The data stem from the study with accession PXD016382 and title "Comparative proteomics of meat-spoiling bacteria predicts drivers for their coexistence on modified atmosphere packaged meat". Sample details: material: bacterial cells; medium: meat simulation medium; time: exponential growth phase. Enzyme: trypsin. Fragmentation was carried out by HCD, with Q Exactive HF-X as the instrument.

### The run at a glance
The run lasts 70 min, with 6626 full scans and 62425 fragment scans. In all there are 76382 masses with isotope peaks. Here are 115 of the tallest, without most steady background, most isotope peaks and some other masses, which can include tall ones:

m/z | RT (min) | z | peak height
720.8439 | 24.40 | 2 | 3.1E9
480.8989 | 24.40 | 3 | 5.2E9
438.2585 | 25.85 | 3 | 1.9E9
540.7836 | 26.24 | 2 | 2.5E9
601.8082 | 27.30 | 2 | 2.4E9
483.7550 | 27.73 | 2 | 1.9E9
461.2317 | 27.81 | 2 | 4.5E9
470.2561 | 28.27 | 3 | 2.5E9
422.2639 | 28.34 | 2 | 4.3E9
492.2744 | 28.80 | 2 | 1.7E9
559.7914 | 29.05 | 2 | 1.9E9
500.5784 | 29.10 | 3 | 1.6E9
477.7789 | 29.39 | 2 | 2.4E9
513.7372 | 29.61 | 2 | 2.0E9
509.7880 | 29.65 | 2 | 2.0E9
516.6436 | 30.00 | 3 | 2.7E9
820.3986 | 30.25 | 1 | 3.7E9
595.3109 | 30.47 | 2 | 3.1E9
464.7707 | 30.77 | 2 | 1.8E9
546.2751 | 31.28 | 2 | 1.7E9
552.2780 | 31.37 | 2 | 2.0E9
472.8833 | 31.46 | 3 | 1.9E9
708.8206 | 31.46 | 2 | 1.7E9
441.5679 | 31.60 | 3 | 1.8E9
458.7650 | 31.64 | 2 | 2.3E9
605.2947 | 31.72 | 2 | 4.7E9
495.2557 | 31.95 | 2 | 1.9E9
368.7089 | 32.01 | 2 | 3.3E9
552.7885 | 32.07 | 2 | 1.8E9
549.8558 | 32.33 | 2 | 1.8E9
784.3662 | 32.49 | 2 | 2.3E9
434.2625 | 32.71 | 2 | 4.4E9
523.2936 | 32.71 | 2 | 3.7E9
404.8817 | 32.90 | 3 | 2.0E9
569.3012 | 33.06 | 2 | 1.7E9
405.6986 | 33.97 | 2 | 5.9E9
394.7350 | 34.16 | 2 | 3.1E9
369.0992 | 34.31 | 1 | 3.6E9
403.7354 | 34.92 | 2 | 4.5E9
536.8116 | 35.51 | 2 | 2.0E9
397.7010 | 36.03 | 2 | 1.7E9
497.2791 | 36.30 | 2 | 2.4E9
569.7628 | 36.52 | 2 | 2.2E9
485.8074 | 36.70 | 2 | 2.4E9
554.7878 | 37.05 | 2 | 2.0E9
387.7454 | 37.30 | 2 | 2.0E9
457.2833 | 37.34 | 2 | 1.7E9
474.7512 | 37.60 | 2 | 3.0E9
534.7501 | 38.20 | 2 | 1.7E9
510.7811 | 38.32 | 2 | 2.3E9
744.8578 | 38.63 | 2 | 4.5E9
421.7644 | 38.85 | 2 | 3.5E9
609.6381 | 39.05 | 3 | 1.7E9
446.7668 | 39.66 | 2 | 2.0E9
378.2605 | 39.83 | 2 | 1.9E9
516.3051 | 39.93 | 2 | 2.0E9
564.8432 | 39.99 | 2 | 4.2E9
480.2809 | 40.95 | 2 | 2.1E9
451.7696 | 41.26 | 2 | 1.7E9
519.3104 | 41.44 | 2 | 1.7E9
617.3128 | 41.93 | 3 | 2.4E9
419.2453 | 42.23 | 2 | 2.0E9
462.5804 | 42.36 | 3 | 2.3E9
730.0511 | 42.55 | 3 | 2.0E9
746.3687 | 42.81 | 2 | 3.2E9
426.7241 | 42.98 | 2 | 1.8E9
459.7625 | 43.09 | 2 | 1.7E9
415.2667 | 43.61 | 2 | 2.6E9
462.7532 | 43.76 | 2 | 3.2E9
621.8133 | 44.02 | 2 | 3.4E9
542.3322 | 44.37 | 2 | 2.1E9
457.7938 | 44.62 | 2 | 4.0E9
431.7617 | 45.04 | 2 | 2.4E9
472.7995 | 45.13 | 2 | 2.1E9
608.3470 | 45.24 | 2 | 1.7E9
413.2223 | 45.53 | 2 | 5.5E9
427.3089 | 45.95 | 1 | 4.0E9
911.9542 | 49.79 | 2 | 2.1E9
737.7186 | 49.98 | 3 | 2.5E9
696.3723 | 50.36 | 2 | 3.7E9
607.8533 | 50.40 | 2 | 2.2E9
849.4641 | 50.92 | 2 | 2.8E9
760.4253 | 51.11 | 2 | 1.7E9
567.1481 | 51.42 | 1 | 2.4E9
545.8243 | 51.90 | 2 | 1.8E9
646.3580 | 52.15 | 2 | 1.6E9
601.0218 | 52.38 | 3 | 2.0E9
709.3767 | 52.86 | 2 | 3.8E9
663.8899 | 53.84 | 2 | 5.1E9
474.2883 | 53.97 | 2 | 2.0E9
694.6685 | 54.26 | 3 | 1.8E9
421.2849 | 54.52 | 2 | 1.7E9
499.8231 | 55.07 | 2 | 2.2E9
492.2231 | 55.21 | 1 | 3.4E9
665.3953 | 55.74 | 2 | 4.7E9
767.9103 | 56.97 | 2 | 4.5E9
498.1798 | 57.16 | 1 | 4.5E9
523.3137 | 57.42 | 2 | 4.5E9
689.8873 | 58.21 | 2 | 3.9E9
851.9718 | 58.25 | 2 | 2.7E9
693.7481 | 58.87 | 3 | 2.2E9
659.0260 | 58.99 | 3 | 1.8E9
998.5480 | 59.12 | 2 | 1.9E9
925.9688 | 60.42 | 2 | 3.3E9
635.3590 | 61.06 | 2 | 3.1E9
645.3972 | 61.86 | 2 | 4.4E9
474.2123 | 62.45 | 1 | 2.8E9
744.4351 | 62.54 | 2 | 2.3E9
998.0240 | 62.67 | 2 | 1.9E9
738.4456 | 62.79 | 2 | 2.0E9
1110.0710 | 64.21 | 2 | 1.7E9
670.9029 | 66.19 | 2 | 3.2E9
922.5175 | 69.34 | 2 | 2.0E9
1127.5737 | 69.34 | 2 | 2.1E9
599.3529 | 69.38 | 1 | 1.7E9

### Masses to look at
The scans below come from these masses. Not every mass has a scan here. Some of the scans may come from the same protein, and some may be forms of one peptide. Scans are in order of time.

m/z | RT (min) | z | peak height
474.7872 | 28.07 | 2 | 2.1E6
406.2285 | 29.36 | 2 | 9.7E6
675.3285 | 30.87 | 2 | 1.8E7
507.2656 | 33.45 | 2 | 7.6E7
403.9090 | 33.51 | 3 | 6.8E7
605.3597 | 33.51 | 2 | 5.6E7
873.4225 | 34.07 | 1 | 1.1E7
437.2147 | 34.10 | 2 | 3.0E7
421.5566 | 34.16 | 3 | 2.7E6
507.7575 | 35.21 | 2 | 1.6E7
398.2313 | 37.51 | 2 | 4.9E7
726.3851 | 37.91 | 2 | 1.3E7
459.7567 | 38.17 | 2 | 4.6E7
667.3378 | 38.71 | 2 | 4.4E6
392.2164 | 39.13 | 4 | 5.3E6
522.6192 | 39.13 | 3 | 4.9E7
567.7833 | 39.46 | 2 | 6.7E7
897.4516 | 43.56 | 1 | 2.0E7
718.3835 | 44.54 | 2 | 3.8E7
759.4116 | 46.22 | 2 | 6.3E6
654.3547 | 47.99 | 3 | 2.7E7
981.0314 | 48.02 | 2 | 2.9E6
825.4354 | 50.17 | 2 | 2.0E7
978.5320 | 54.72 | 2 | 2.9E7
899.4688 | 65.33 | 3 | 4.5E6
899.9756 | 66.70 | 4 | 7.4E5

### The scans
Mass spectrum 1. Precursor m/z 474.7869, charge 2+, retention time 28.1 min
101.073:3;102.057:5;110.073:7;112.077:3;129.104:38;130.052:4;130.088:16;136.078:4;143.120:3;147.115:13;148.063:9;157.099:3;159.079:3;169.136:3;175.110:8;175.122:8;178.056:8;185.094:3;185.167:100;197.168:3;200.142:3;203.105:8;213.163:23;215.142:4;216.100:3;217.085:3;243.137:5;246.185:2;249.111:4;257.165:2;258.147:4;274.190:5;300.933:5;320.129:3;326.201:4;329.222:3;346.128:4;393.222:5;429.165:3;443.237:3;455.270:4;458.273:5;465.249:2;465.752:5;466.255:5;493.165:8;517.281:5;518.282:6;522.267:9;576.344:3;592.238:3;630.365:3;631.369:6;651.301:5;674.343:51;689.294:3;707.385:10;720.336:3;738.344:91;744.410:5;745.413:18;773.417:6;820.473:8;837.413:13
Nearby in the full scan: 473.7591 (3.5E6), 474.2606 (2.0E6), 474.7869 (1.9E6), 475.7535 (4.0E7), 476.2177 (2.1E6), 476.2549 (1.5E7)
Proposed peptide: no confident match

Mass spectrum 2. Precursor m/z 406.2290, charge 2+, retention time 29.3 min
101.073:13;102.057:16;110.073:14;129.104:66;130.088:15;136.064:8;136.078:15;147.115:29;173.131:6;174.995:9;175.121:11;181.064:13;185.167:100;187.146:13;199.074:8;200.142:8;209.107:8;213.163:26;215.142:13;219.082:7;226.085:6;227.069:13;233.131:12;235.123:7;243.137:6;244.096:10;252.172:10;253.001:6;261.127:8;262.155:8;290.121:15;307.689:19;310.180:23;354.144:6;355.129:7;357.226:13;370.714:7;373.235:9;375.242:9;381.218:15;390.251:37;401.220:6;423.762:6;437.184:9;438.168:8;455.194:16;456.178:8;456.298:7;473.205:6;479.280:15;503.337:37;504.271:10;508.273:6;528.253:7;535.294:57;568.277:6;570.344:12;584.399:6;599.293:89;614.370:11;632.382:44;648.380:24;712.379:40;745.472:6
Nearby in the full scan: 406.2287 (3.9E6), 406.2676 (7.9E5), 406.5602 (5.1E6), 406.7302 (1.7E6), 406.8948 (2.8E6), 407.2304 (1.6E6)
Proposed peptide: VLAM(ox)AYK - 99%
Annotation:
- y1-H2O, 129.104
- y1-NH3, 130.088
- Y immonium, 136.078
- y1, 147.115
- a2, 185.167
- b2, 213.163
- internal AM(ox)A, 290.121
- y2, 310.180
- y3, 381.218
- y4, 528.253
- y5-CH4SO, 535.294
- y5, 599.293
- y6-CH4SO, 648.380
- y6, 712.379
Probable co-eluting peptide: QDQTLEISRK (3+), giving b2 244.096, y3 390.251, b4 473.205, y4 503.337, y5 632.382

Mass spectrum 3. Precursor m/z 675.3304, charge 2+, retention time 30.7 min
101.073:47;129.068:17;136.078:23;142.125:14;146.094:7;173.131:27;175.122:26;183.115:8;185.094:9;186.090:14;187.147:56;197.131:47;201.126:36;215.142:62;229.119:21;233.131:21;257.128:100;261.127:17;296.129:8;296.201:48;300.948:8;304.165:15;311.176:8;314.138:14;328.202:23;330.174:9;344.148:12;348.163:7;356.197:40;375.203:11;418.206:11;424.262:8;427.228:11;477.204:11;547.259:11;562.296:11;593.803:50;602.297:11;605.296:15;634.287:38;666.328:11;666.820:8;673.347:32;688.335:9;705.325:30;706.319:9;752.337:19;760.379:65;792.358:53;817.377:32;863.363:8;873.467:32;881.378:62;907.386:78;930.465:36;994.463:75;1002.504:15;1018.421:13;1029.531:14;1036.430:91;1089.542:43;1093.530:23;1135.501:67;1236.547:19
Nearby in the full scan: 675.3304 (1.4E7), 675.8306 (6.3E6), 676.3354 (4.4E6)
Proposed peptide: AGQVIEM(ox)TEAER - 99%
Annotation:
- a2, 101.073
- b2, 129.068
- y1, 175.122
- b3, 257.128
- y2, 304.165
- a4, 328.202
- b4, 356.197
- y3, 375.203
- y10-H2O²⁺, 602.297
- y5, 605.296
- parent-H2O²⁺, 666.328
- parent-NH3²⁺, 666.820
- y6-CH4SO, 688.335
- y6, 752.337
- y7-CH4SO, 817.377
- y7-H2O, 863.363
- y7, 881.378
- y8-CH4SO, 930.465
- y8, 994.463
- y9-CH4SO, 1029.531
- y9, 1093.530
Probable co-eluting peptide: ITVEDSASENER (2+), giving b2 215.142, y5 634.287, y6 705.325, y7 792.358, y8 907.386, y9 1036.430, y10 1135.501, y11 1236.547

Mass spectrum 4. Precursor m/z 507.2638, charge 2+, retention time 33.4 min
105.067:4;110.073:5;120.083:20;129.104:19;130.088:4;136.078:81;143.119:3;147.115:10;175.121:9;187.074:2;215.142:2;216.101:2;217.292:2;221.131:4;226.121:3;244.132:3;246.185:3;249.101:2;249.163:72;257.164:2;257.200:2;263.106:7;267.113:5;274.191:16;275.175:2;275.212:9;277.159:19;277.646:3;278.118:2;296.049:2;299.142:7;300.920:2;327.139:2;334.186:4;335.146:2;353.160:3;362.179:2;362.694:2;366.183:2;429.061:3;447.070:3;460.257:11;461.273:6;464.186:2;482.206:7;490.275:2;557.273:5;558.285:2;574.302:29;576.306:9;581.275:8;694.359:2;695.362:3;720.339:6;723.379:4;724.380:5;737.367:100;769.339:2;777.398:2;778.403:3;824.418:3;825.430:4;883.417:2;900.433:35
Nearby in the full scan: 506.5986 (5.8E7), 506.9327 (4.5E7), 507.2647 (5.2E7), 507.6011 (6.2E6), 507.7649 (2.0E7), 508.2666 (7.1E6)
Proposed peptide: IYYNGEVR - 99%
Annotation:
- Y immonium, 136.078
- y1, 175.121
- internal GE, 187.074
- a2, 249.163
- y2-NH3, 257.164
- y2, 274.191
- b2, 277.159
- internal YN, 278.118
- internal YY-CO, 299.142
- internal YY, 327.139
- y4, 460.257
- internal YNGE, 464.186
- y5-NH3, 557.273
- y5, 574.302
- y6-NH3, 720.339
- y6, 737.367
- y7, 900.433

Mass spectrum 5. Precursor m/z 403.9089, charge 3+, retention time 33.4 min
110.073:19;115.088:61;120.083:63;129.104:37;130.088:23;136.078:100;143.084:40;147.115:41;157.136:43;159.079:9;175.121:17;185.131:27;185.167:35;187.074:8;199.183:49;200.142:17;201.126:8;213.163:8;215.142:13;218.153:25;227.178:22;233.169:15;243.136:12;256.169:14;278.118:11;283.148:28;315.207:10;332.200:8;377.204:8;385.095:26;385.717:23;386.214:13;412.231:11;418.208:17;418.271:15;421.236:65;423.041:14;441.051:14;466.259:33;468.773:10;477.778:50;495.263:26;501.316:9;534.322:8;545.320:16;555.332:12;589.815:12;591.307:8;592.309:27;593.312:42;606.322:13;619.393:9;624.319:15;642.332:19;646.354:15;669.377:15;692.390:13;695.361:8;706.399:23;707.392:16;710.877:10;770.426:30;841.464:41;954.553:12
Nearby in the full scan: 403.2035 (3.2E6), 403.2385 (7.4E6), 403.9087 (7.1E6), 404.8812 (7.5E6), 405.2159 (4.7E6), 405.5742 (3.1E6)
Proposed peptide: AAILATNHSLAK - 99%
Annotation:
- H immonium, 110.073
- a2, 115.088
- y1-H2O, 129.104
- y1-NH3, 130.088
- b2, 143.084
- y1, 147.115
- y2-H2O, 200.142
- y2-NH3, 201.126
- y2, 218.153
- b3, 256.169
- y7-NH3²⁺, 377.204
- y7²⁺, 385.717
- y8-H2O²⁺, 412.231
- y4, 418.271
- y8²⁺, 421.236
- y9-H2O²⁺, 468.773
- y9²⁺, 477.778
- y10²⁺, 534.322
- y5, 555.332
- y6, 669.377
- y7, 770.426
- y8, 841.464
- y9, 954.553

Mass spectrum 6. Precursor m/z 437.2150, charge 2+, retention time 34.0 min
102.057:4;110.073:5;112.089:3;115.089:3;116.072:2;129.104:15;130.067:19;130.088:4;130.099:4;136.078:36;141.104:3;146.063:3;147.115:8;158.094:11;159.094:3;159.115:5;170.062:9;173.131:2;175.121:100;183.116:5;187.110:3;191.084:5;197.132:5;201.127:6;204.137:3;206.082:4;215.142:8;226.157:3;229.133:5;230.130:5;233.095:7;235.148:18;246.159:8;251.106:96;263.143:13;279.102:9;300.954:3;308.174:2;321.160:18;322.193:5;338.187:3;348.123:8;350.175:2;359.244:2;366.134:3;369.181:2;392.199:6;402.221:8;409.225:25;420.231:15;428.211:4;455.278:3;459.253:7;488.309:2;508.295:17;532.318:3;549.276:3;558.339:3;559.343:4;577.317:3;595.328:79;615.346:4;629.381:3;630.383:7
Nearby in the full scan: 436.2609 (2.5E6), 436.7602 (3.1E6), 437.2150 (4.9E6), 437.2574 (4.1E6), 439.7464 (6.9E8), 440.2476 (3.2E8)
Proposed peptide: DYSVYAR - 98%
Annotation:
- R-NH3 immonium, 112.089
- Y immonium, 136.078
- y1-NH3, 158.094
- internal SV-CO, 159.115
- y1, 175.121
- internal SV, 187.110
- y2-NH3, 229.133
- internal VY-CO, 235.148
- y2, 246.159
- a2, 251.106
- internal VY, 263.143
- b2, 279.102
- b3-H2O, 348.123
- internal YSV, 350.175
- b3, 366.134
- y3-NH3, 392.199
- y3, 409.225
- parent-H2O²⁺, 428.211
- y4, 508.295
- y5-H2O, 577.317
- y5, 595.328

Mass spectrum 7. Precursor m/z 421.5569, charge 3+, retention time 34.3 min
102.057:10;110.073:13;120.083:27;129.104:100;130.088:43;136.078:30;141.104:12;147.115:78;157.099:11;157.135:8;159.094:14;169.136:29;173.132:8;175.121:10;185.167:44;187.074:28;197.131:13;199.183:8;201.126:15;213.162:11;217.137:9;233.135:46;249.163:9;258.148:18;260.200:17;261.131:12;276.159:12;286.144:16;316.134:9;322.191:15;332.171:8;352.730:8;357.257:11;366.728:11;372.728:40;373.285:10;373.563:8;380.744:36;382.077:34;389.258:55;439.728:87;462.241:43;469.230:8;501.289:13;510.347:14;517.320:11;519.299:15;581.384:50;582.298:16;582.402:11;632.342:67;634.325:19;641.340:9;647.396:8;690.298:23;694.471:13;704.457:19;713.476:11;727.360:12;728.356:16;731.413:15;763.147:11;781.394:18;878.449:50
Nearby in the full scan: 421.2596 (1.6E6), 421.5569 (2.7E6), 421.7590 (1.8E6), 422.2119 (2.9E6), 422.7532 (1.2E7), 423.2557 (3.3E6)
Proposed peptide: VGEVPFDSERK - 98%
Annotation:
- E immonium, 102.057
- F immonium, 120.083
- a2, 129.104
- y1-NH3, 130.088
- y1, 147.115
- b2, 157.099
- a3, 258.148
- b3, 286.144
- y7²⁺, 439.728
- y4-H2O, 501.289
- y4, 519.299
- y10²⁺, 582.298
- y5, 634.325
- y6, 781.394
- y7, 878.449
Probable co-eluting peptide: M(ox)LAHLLK (2+), giving y2 260.200, b2 261.131, b3 332.171, y3 373.285, b4 469.230, y4 510.347, y5 581.384, y6 694.471

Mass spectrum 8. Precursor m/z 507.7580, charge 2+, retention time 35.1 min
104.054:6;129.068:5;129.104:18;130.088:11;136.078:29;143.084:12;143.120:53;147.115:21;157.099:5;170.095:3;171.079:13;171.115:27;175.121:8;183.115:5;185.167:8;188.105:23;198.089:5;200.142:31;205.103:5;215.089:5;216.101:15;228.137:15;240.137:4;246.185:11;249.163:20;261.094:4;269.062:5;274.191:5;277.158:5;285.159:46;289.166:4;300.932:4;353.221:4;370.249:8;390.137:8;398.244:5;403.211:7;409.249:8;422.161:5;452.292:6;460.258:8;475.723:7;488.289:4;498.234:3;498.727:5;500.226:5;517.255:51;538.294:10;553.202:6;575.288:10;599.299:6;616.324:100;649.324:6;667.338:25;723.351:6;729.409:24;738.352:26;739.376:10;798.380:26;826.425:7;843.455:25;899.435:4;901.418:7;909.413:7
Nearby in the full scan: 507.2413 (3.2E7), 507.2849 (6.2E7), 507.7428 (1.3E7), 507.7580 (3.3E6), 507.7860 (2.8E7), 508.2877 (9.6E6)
Compared with scan 4, the neutral mass is about 0.99 Da heavier. Recurring here: scan 4's b2, y1, y2 and y4. Moved by the same mass: that scan's y5 to 575.288, y6 to 738.352, y7 to 901.418.
Proposed peptide: IYYN(deam)GEVR - 90%
Annotation:
- Y immonium, 136.078
- y1, 175.121
- a2, 249.163
- y2, 274.191
- b2, 277.158
- y4, 460.258
- y5, 575.288
- y6, 738.352
- y7, 901.418

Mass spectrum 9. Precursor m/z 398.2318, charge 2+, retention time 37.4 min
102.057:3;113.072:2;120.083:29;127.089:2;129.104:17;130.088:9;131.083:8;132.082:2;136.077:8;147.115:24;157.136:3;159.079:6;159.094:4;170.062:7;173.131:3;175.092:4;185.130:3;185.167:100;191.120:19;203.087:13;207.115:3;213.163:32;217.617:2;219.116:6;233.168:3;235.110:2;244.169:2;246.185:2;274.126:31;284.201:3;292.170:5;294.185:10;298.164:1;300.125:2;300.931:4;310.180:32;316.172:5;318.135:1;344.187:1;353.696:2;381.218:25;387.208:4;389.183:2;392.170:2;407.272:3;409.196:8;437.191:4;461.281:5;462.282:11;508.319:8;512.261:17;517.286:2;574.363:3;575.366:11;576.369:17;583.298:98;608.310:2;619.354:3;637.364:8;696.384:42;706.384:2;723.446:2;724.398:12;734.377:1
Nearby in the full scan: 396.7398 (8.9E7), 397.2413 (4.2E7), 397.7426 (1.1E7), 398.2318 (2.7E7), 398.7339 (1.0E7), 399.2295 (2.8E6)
Against scan 2, this peptide measures about 15.99 Da lighter. Recurring here: that scan's b2, y1, y2 and y3. Moved by the same mass: that scan's y4 to 512.261, y5 to 583.298, y6 to 696.384.
Proposed peptide: VLAMAYK - 99%
Annotation:
- y1-H2O, 129.104
- y1-NH3, 130.088
- Y immonium, 136.077
- y1, 147.115
- internal LA-CO, 157.136
- internal AM-CO, 175.092
- internal LA, 185.130
- a2, 185.167
- internal AM, 203.087
- internal AY-CO, 207.115
- b2, 213.163
- internal AY, 235.110
- internal AMA, 274.126
- b3, 284.201
- y2-H2O, 292.170
- y2, 310.180
- internal LAM, 316.172
- y3, 381.218
- internal LAMA, 387.208
- internal AMAY, 437.191
- y4, 512.261
- y5, 583.298
- y6, 696.384

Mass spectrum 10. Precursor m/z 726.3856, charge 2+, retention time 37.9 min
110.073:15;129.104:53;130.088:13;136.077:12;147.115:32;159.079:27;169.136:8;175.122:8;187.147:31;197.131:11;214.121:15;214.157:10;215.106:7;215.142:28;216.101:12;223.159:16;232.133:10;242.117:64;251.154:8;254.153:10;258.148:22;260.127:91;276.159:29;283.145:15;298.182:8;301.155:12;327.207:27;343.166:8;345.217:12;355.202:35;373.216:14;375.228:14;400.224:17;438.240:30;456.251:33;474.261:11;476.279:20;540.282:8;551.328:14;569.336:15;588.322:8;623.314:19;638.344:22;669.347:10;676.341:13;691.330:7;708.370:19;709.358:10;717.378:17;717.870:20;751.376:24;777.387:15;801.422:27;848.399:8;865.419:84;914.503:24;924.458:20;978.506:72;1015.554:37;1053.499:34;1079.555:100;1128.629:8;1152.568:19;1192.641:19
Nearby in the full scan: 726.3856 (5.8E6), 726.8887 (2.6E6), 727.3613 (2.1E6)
Proposed peptide: TGTLTLNQM(ox)TVEK - 99%
Annotation:
- y1-H2O, 129.104
- y1-NH3, 130.088
- y1, 147.115
- b2, 159.079
- internal TL-CO, 187.147
- internal TL-H2O, 197.131
- internal TL, 215.142
- a3, 232.133
- b3-H2O, 242.117
- y2-H2O, 258.148
- b3, 260.127
- y2, 276.159
- a4, 345.217
- b4-H2O, 355.202
- b4, 373.216
- y3, 375.228
- b5-H2O, 456.251
- b5, 474.261
- y4, 476.279
- y9²⁺, 540.282
- b6-H2O, 569.336
- y5, 623.314
- y11-H2O²⁺, 638.344
- parent-H2O²⁺, 717.378
- parent-NH3²⁺, 717.870
- y6, 751.376
- y7-CH4SO, 801.422
- y7-NH3, 848.399
- y7, 865.419
- y8-CH4SO, 914.503
- y8, 978.506
- y9-CH4SO, 1015.554
- y9, 1079.555
- y10, 1192.641
Probable co-eluting peptide: DGKVEFTTGDVER (2+), giving y1 175.122, b3 301.155, b4 400.224, b6 676.341, b7 777.387, y8 924.458, y9 1053.499, y10 1152.568

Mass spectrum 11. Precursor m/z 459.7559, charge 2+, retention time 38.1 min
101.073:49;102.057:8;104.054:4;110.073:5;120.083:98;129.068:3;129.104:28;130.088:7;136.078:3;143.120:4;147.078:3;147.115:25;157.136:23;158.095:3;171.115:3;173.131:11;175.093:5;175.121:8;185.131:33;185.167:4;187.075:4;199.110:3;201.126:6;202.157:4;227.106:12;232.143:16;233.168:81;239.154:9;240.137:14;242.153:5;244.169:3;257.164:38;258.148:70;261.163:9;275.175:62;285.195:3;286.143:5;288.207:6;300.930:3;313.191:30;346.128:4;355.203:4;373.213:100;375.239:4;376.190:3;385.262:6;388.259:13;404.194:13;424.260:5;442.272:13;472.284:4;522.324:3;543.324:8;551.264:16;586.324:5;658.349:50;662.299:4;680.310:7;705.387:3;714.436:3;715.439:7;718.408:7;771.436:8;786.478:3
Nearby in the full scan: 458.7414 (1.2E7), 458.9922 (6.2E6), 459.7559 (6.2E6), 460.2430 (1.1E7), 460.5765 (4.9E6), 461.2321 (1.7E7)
Proposed peptide: FIDAVPEK - 99%
Annotation:
- E immonium, 102.057
- F immonium, 120.083
- y1-H2O, 129.104
- y1-NH3, 130.088
- internal AV-CO, 143.120
- y1, 147.115
- internal AV, 171.115
- internal DA, 187.075
- internal PE-CO, 199.110
- internal PE, 227.106
- a2, 233.168
- y2-H2O, 258.148
- b2, 261.163
- internal DAV, 286.143
- y3-H2O, 355.203
- y3, 373.213
- b3, 376.190
- y4, 472.284
- y5, 543.324
- y6, 658.349
- y7, 771.436
Probable co-eluting peptide: AKVGTEIEFGDGR (3+), giving y1 175.121, y2 232.143, y4 404.194, y5 551.264, b6 586.324, y6 680.310

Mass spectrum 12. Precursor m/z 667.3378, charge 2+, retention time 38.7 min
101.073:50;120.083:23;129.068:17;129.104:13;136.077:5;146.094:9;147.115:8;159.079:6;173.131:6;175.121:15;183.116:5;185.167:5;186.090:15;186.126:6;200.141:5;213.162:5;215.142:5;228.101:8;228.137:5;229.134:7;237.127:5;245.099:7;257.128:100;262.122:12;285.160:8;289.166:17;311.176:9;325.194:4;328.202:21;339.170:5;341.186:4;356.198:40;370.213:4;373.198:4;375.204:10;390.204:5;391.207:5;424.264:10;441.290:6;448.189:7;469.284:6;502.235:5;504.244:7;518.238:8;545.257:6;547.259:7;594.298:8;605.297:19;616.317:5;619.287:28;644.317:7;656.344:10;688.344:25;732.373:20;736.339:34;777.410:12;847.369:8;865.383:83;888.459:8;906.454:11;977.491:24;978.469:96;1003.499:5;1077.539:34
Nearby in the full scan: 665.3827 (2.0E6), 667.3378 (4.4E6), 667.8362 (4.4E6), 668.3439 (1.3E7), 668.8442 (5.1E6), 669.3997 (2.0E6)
Compared with scan 3, the neutral mass is about 15.99 Da lighter. The peaks in common include that scan's b2, b3, b4, y1, y3 and y5. Moved by the same mass: that scan's y6 to 736.339, y7 to 865.383, y8 to 978.469, y9 to 1077.539.
Proposed peptide: AGQVIEMTEAER - 90%
Annotation:
- a2, 101.073
- b2, 129.068
- y1, 175.121
- internal VI-CO, 185.167
- internal GQ, 186.090
- internal QV-CO, 200.141
- internal VI, 213.162
- internal QV, 228.137
- a3, 229.134
- b3, 257.128
- internal GQV, 285.160
- a4, 328.202
- b4-NH3, 339.170
- b4, 356.198
- y3, 375.204
- a5, 441.290
- b5, 469.284
- y4, 504.244
- y10-H2O²⁺, 594.298
- y5, 605.297
- y6, 736.339
- y7-H2O, 847.369
- y7, 865.383
- y8, 978.469
- y9, 1077.539

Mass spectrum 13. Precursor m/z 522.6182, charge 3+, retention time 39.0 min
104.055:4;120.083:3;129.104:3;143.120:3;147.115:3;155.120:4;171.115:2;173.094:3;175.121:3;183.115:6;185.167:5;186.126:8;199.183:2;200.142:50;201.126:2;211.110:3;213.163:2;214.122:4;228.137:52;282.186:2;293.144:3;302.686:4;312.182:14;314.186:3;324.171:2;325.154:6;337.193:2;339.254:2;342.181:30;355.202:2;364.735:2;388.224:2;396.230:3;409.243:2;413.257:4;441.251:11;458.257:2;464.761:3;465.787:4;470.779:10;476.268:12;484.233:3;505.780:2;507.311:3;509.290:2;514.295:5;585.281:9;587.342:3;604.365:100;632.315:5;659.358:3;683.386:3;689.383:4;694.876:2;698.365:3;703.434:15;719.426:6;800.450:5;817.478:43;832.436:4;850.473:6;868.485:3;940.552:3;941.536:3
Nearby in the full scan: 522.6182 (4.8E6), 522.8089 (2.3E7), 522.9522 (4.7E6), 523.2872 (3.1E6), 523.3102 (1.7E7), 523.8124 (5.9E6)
Proposed peptide: EAGIRPIMITGDHR - 90%
Annotation:
- M immonium, 104.055
- a2, 173.094
- y1, 175.121
- y5²⁺, 293.144
- y2, 312.182
- y4, 484.233
- b5-H2O, 509.290
- y5, 585.281
- y12²⁺, 683.386
- y6, 698.365
- b7-H2O, 719.426
- b8-H2O, 850.473
- b8, 868.485

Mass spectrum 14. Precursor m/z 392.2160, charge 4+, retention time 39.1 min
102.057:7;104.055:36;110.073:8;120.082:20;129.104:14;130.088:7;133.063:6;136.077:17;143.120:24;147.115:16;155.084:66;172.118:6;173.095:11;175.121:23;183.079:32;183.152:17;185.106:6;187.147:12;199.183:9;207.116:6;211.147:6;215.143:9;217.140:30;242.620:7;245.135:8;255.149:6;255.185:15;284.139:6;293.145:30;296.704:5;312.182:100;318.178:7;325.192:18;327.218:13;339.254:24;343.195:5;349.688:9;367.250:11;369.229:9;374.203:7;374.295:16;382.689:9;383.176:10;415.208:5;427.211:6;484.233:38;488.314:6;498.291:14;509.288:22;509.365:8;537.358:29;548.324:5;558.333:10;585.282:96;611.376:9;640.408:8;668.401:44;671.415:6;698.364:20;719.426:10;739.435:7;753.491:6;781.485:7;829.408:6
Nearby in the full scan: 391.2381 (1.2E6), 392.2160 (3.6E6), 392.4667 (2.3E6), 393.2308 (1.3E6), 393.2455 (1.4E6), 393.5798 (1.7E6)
The same neutral mass as scan 13, at another charge and at about the same time. The peaks in common include that scan's y1, y2, y4, y5, y5²⁺ and y6.
Proposed peptide: EAGIRPIMITGDHR - 99%
Annotation:
- a1, 102.057
- M immonium, 104.055
- H immonium, 110.073
- a2, 173.095
- y1, 175.121
- b2-H2O, 183.079
- internal PI-CO, 183.152
- internal IT-CO, 187.147
- internal PI, 211.147
- internal IT, 215.143
- internal IM-CO, 217.140
- y4²⁺, 242.620
- internal IM, 245.135
- b5-H2O²⁺, 255.149
- y5-H2O²⁺, 284.139
- y5²⁺, 293.145
- y2, 312.182
- internal GIR, 327.218
- y6²⁺, 349.688
- internal IRP, 367.250
- y7²⁺, 415.208
- y3, 427.211
- y4, 484.233
- internal RPIM, 498.291
- b5-H2O, 509.288
- y5, 585.282
- y6, 698.364
- b7-H2O, 719.426
- y7, 829.408

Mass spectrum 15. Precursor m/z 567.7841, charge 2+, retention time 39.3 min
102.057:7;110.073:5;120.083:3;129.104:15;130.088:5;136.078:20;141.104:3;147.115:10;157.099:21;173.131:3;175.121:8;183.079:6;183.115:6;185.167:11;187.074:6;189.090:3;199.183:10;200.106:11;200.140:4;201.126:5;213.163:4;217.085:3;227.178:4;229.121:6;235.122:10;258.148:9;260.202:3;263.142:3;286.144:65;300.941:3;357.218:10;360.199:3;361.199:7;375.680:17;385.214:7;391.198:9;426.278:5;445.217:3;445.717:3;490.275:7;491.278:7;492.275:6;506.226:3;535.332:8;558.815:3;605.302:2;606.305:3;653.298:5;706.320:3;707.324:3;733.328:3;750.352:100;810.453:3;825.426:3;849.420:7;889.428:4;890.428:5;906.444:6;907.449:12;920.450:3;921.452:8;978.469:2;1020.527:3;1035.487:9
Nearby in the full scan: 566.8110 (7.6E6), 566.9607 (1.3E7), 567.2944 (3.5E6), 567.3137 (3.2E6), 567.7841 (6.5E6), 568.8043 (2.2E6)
Compared with scan 7, this peptide measures about 128.10 Da lighter. Shared peaks include scan 7's b2 and b3. Moved by the same mass, divided by the ion's charge: that scan's y4 to 391.198 (y3 here), y5 to 506.226 (y4 here), y6 to 653.298 (y5 here), y7 to 750.352 (y6 here), y7²⁺ to 375.680 (y6²⁺ here).
Proposed peptide: VGEVPFDSER - 99%
Annotation:
- E immonium, 102.057
- F immonium, 120.083
- a2, 129.104
- b2, 157.099
- y1, 175.121
- internal GE, 187.074
- internal SE-CO, 189.090
- internal EV-CO, 201.126
- internal SE, 217.085
- internal EV, 229.121
- a3, 258.148
- b3, 286.144
- a4, 357.218
- y6²⁺, 375.680
- b4, 385.214
- y3, 391.198
- y4, 506.226
- y5, 653.298
- y6-NH3, 733.328
- y6, 750.352
- y7, 849.420
- y8, 978.469
- y9, 1035.487

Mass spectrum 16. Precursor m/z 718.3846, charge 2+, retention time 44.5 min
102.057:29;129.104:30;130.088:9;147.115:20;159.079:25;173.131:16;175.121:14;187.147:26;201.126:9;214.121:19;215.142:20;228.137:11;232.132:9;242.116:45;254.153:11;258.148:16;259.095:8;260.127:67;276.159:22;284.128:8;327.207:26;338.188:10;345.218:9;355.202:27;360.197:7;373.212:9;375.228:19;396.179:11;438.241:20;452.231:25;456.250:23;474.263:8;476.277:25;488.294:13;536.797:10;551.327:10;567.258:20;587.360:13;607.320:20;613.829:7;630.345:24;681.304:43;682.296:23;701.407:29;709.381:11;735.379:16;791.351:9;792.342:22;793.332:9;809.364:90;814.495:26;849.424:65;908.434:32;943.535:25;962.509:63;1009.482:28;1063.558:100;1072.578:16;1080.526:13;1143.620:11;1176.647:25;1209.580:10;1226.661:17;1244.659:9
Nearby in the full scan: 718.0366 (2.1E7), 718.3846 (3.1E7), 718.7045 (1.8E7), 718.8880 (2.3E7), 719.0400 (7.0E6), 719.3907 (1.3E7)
Against scan 10, this peptide measures about 16.00 Da lighter. Shared peaks include scan 10's b2, b3, b4, b5, y1, y2, y3 and y4. Moved by the same mass: that scan's y5 to 607.320, y6 to 735.379, y7 to 849.424, y8 to 962.509, y9 to 1063.558.
Proposed peptide: TGTLTLNQMTVEK - 99%
Annotation:
- E immonium, 102.057
- y1-H2O, 129.104
- y1-NH3, 130.088
- y1, 147.115
- b2, 159.079
- internal TV-CO, 173.131
- internal TL-CO, 187.147
- internal TV, 201.126
- internal TL, 215.142
- internal LN, 228.137
- a3, 232.132
- b3-H2O, 242.116
- y2-H2O, 258.148
- b3, 260.127
- y2, 276.159
- a4, 345.218
- b4-H2O, 355.202
- b4, 373.212
- y3, 375.228
- b5-H2O, 456.250
- b5, 474.263
- y4, 476.277
- y5, 607.320
- y11-H2O²⁺, 630.345
- parent-H2O²⁺, 709.381
- y6, 735.379
- y7, 849.424
- y8, 962.509
- y9, 1063.558
- y10, 1176.647
Probable co-eluting peptide: KPYVVNIEEATVQNDNYR (3+), giving y1 175.121, y2 338.188, y3 452.231, b4 488.294, y4 567.258, b5 587.360, y5 681.304, b6 701.407, y6 809.364, b7 814.495, y7 908.434, b8 943.535, y8 1009.482, b9 1072.578, y9 1080.526, b10 1143.620

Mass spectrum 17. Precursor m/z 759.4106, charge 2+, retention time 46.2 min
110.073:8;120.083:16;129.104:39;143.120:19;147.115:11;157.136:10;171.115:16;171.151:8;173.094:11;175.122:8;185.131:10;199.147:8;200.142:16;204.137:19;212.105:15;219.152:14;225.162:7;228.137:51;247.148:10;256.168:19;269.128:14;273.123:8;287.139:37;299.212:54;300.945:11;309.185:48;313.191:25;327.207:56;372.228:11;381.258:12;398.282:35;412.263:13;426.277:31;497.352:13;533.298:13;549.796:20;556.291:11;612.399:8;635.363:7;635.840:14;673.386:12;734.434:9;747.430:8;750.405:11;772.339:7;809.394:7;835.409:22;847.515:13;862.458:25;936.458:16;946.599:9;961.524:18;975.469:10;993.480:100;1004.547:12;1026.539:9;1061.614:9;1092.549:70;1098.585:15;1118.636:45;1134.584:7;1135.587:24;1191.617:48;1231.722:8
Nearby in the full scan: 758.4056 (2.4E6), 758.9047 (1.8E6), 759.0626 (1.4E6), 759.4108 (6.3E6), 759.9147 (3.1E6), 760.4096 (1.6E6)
Proposed peptide: GIGVVVGTGMNTEVGK - 99%
Annotation:
- y1-H2O, 129.104
- a2, 143.120
- y1, 147.115
- b2, 171.115
- internal VV-CO, 171.151
- internal VV, 199.147
- a3, 200.142
- y2, 204.137
- b3, 228.137
- internal GVV, 256.168
- a4, 299.212
- b4, 327.207
- a5, 398.282
- b5, 426.277
- y5, 533.298
- parent-H2O²⁺, 750.405
- y8, 835.409
- y9, 936.458
- y10-H2O, 975.469
- y10, 993.480
- y11, 1092.549
- y12, 1191.617

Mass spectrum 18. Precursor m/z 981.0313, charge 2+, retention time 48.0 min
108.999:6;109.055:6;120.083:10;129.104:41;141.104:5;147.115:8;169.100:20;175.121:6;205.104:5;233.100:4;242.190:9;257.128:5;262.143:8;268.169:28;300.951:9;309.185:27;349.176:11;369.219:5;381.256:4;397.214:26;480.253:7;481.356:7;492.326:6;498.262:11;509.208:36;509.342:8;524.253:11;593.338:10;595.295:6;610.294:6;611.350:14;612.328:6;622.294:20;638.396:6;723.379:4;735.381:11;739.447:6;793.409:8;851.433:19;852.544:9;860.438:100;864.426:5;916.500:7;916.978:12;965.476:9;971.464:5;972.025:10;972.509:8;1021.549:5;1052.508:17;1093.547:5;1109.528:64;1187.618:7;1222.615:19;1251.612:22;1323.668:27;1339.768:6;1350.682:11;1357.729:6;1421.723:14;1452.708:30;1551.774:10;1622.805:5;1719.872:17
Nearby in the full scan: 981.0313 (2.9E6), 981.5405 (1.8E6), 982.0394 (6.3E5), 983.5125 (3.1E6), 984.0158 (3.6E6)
Proposed peptide: KLPAVETLGSTEIIC(cam)SDK - 99%
Annotation:
- y1-H2O, 129.104
- internal PA-CO, 141.104
- y1, 147.115
- internal PA, 169.100
- b2, 242.190
- y2, 262.143
- internal PAV, 268.169
- y3, 349.176
- internal LPAV, 381.256
- internal PAVE, 397.214
- b5-NH3, 492.326
- internal PAVET, 498.262
- y4, 509.208
- internal PAVETL, 611.350
- y5, 622.294
- b6, 638.396
- y6, 735.381
- b7, 739.447
- y16-H2O²⁺, 851.433
- y16²⁺, 860.438
- y7, 864.426
- y17²⁺, 916.978
- y8, 965.476
- parent-H2O²⁺, 972.025
- parent-NH3²⁺, 972.509
- y9, 1052.508
- y10, 1109.528
- y11, 1222.615
- y12, 1323.668
- b13, 1339.768
- y13, 1452.708
- y14, 1551.774
- y15, 1622.805
- y16, 1719.872

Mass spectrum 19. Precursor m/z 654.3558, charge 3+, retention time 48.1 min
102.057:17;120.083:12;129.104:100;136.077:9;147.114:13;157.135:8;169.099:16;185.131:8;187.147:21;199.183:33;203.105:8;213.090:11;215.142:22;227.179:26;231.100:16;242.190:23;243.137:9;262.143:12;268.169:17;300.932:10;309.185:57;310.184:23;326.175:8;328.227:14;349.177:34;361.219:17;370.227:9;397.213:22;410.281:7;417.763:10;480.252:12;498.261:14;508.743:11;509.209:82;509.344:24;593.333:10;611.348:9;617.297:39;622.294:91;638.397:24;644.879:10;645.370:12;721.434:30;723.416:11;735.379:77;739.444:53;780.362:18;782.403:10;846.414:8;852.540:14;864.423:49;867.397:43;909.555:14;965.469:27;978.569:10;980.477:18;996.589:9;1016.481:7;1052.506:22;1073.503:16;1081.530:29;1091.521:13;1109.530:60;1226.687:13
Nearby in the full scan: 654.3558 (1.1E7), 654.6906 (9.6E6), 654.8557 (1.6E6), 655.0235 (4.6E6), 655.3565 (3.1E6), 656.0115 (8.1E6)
The same neutral mass as scan 18, at another charge and at about the same time. Shared peaks include that scan's y3, y4, y5, y6, y7, y8, y9 and y10.
Proposed peptide: KLPAVETLGSTEIIC(cam)SDK - 99%
Annotation:
- E immonium, 102.057
- y1-H2O, 129.104
- y1, 147.114
- internal PA, 169.099
- internal TL-CO, 187.147
- internal II-CO, 199.183
- internal ET-CO, 203.105
- internal ET-H2O, 213.090
- internal TL, 215.142
- internal II, 227.179
- internal ET, 231.100
- b2, 242.190
- internal EI, 243.137
- y2, 262.143
- internal PAV, 268.169
- y3, 349.177
- b7-H2O²⁺, 361.219
- b7²⁺, 370.227
- internal PAVE, 397.213
- b4, 410.281
- b8-H2O²⁺, 417.763
- internal PAVET, 498.261
- y4, 509.209
- internal PAVETL, 611.348
- y5, 622.294
- b6, 638.397
- b7-H2O, 721.434
- y6, 735.379
- b7, 739.444
- y7-H2O, 846.414
- y7, 864.423
- b9, 909.555
- y8, 965.469
- b10-H2O, 978.569
- b10, 996.589
- y9, 1052.506
- y10-H2O, 1091.521
- y10, 1109.530
- b12, 1226.687

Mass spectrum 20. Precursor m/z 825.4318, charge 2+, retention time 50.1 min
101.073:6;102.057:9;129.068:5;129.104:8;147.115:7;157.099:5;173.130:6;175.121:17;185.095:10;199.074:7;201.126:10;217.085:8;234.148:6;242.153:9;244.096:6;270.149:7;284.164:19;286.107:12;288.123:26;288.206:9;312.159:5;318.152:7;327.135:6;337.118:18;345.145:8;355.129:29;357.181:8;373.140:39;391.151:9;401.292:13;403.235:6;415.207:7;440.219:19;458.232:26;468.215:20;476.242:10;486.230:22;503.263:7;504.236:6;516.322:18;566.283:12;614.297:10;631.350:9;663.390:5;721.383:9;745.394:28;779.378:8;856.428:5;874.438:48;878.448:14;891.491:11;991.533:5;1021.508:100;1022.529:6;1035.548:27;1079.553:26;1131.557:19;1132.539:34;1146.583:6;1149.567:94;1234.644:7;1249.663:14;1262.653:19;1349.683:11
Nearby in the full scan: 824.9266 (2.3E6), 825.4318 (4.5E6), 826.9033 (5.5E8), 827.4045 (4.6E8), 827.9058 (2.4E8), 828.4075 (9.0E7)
Proposed peptide: TADIGIGMGITGTEVSK - 90%
Annotation:
- E immonium, 102.057
- y1-H2O, 129.104
- y1, 147.115
- y2, 234.148
- b3, 288.123
- b5-H2O, 440.219
- b5, 458.232
- y7, 721.383
- y9, 891.491
- y10, 1022.529
- y11, 1079.553
- y13, 1249.663

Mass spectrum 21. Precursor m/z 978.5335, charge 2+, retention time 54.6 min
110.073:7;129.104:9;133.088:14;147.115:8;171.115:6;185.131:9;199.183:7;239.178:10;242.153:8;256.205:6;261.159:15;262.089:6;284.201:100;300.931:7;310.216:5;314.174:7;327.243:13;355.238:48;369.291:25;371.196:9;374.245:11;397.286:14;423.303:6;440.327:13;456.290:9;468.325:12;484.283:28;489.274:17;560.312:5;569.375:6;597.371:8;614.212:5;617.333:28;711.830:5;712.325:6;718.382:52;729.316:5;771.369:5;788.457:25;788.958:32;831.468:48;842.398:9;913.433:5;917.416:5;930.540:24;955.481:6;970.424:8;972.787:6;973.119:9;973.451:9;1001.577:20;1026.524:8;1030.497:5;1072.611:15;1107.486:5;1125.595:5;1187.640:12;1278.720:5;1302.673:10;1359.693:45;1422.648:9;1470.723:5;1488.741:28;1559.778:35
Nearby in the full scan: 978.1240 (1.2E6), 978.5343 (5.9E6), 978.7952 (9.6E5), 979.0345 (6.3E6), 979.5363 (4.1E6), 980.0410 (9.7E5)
Proposed peptide: LGIIAEGDDAAVITGADLNK - 99%
Annotation:
- y1-H2O, 129.104
- y1, 147.115
- b2, 171.115
- internal IA, 185.131
- internal AAV, 242.153
- a3, 256.205
- y2, 261.159
- b3, 284.201
- internal IAE, 314.174
- internal GIIA, 355.238
- a4, 369.291
- internal IAEG, 371.196
- y3, 374.245
- b4, 397.286
- a5, 440.327
- b5, 468.325
- y4, 489.274
- y5, 560.312
- a6, 569.375
- b6, 597.371
- y6, 617.333
- y7, 718.382
- y8, 831.468
- y9, 930.540
- b10, 955.481
- y10, 1001.577
- b11, 1026.524
- y11, 1072.611
- b12, 1125.595
- y12, 1187.640
- y13, 1302.673
- y14, 1359.693
- y15-H2O, 1470.723
- y15, 1488.741
- y16, 1559.778

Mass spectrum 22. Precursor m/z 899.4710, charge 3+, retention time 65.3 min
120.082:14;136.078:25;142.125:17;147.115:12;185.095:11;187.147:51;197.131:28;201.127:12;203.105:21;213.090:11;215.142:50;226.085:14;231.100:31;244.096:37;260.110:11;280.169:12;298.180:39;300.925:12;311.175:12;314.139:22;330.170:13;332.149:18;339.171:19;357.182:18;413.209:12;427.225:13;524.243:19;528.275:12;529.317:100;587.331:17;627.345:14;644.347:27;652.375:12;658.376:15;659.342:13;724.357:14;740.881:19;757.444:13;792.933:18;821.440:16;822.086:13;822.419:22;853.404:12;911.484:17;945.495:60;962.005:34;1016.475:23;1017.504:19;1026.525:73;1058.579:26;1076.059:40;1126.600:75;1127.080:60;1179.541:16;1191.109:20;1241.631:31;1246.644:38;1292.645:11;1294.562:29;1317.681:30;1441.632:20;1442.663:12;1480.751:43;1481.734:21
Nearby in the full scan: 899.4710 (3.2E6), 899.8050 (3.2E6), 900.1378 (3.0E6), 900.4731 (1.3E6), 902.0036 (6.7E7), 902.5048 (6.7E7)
Proposed peptide: LTTETVETDLIYAGMIGMIDPERK - 99%
Annotation:
- Y immonium, 136.078
- y1, 147.115
- internal DP-CO, 185.095
- a2, 187.147
- b2-H2O, 197.131
- internal TV, 201.127
- internal TT, 203.105
- internal DP, 213.090
- b2, 215.142
- internal TE, 231.100
- internal AGM, 260.110
- b3-H2O, 298.180
- internal TTE-H2O, 314.139
- internal ETV, 330.170
- internal TTE, 332.149
- b4-H2O, 427.225
- b5-H2O, 528.275
- y4, 529.317
- b6-H2O, 627.345
- y5, 644.347
- y12²⁺, 659.342
- y13²⁺, 740.881
- y16²⁺, 911.484
- y8, 945.495
- y17²⁺, 962.005
- y18²⁺, 1026.525
- y9, 1058.579
- y19²⁺, 1076.059
- y21²⁺, 1191.109
- y22²⁺, 1241.631
- y11, 1246.644
- y12, 1317.681
- y13, 1480.751
Probable co-eluting peptide: ENLFDYYESIFDDK (2+), giving b2 244.096, b3 357.182, y4 524.243, y6 724.357, y7 853.404, y8 1016.475, y9 1179.541, y10 1294.562, y11 1441.632

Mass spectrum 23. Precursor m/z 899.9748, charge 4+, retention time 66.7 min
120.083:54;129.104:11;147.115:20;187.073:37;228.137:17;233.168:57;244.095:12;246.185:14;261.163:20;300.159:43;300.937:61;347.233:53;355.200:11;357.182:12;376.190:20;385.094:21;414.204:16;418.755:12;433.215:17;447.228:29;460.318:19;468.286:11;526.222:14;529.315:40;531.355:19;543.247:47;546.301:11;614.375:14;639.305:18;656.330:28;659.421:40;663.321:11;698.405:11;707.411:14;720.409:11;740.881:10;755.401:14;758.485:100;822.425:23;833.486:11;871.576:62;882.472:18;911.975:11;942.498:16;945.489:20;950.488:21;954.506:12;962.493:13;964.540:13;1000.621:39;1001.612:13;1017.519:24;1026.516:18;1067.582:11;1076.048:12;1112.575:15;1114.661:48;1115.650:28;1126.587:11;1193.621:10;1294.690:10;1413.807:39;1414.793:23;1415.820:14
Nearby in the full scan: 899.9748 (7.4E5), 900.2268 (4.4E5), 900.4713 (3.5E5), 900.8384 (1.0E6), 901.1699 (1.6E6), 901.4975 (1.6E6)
Proposed peptide: FIDAVPEKLTTETVETDLIYAGMIGMIDPERK with an M+1 precursor - 90%
Annotation:
- F immonium, 120.083
- y1-H2O, 129.104
- y1, 147.115
- a2, 233.168
- b2, 261.163
- internal IDA, 300.159
- internal PEK, 355.200
- b3, 376.190
- b4, 447.228
- internal PEKL, 468.286
- y4, 529.315
- b5, 546.301
- y13²⁺, 740.881
- b8-H2O, 882.472
- y8, 945.489
- y27³⁺, 1017.519
- y18²⁺, 1026.516
- y19²⁺, 1076.048
- y30³⁺, 1112.575
- y20²⁺, 1126.587

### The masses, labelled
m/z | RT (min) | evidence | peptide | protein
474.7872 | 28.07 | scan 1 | no label | -
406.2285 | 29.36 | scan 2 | VLAM(ox)AYK | P-type Ca(2+) transporter (A0AAW9K9P9)
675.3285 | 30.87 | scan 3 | AGQVIEM(ox)TEAER | P-type Ca(2+) transporter (A0AAW9K9P9)
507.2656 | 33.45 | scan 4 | IYYNGEVR | P-type Ca(2+) transporter (A0AAW9K9P9)
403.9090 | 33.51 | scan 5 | AAILATNHSLAK | P-type Ca(2+) transporter (A0AAW9K9P9)
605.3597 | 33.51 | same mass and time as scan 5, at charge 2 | AAILATNHSLAK | P-type Ca(2+) transporter (A0AAW9K9P9)
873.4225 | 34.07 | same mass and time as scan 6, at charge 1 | DYSVYAR | P-type Ca(2+) transporter (A0AAW9K9P9)
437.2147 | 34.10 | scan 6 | DYSVYAR | P-type Ca(2+) transporter (A0AAW9K9P9)
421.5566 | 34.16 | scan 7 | VGEVPFDSERK | P-type Ca(2+) transporter (A0AAW9K9P9)
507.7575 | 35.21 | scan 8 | IYYN(deam)GEVR | P-type Ca(2+) transporter (A0AAW9K9P9)
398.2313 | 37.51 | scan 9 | VLAMAYK | P-type Ca(2+) transporter (A0AAW9K9P9)
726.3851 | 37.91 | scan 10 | TGTLTLNQM(ox)TVEK | P-type Ca(2+) transporter (A0AAW9K9P9)
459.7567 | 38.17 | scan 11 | FIDAVPEK | P-type Ca(2+) transporter (A0AAW9K9P9)
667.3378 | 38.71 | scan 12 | AGQVIEMTEAER | P-type Ca(2+) transporter (A0AAW9K9P9)
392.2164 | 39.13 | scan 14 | EAGIRPIMITGDHR | P-type Ca(2+) transporter (A0AAW9K9P9)
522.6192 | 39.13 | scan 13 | EAGIRPIMITGDHR | P-type Ca(2+) transporter (A0AAW9K9P9)
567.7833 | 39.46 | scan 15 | VGEVPFDSER | P-type Ca(2+) transporter (A0AAW9K9P9)
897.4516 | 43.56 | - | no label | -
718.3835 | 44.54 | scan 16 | TGTLTLNQMTVEK | P-type Ca(2+) transporter (A0AAW9K9P9)
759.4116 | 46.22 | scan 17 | GIGVVVGTGMNTEVGK | P-type Ca(2+) transporter (A0AAW9K9P9)
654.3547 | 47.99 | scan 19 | KLPAVETLGSTEIIC(cam)SDK | P-type Ca(2+) transporter (A0AAW9K9P9)
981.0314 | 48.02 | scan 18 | KLPAVETLGSTEIIC(cam)SDK | P-type Ca(2+) transporter (A0AAW9K9P9)
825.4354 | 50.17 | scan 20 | TADIGIGMGITGTEVSK | P-type Ca(2+) transporter (A0AAW9K9P9)
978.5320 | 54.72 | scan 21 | LGIIAEGDDAAVITGADLNK | P-type Ca(2+) transporter (A0AAW9K9P9)
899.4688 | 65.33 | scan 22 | LTTETVETDLIYAGMIGMIDPERK | P-type Ca(2+) transporter (A0AAW9K9P9)
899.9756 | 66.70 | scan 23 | FIDAVPEKLTTETVETDLIYAGMIGMIDPERK with an M+1 precursor | P-type Ca(2+) transporter (A0AAW9K9P9)

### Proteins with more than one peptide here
- Scans 2, 3, 4, 5, 6, 7, 8, 9, 10, 11, 12, 13, 14, 15, 16, 17, 18, 19, 20, 21, 22 and 23: 16 peptides of P-type Ca(2+) transporter (RAK27_10050, A0AAW9K9P9). These scans cover residues 210-225, 316-354, 414-424, 458-481, 486-524, 535-548, 558-577, 589-595 and 630-646 of its 888 residues.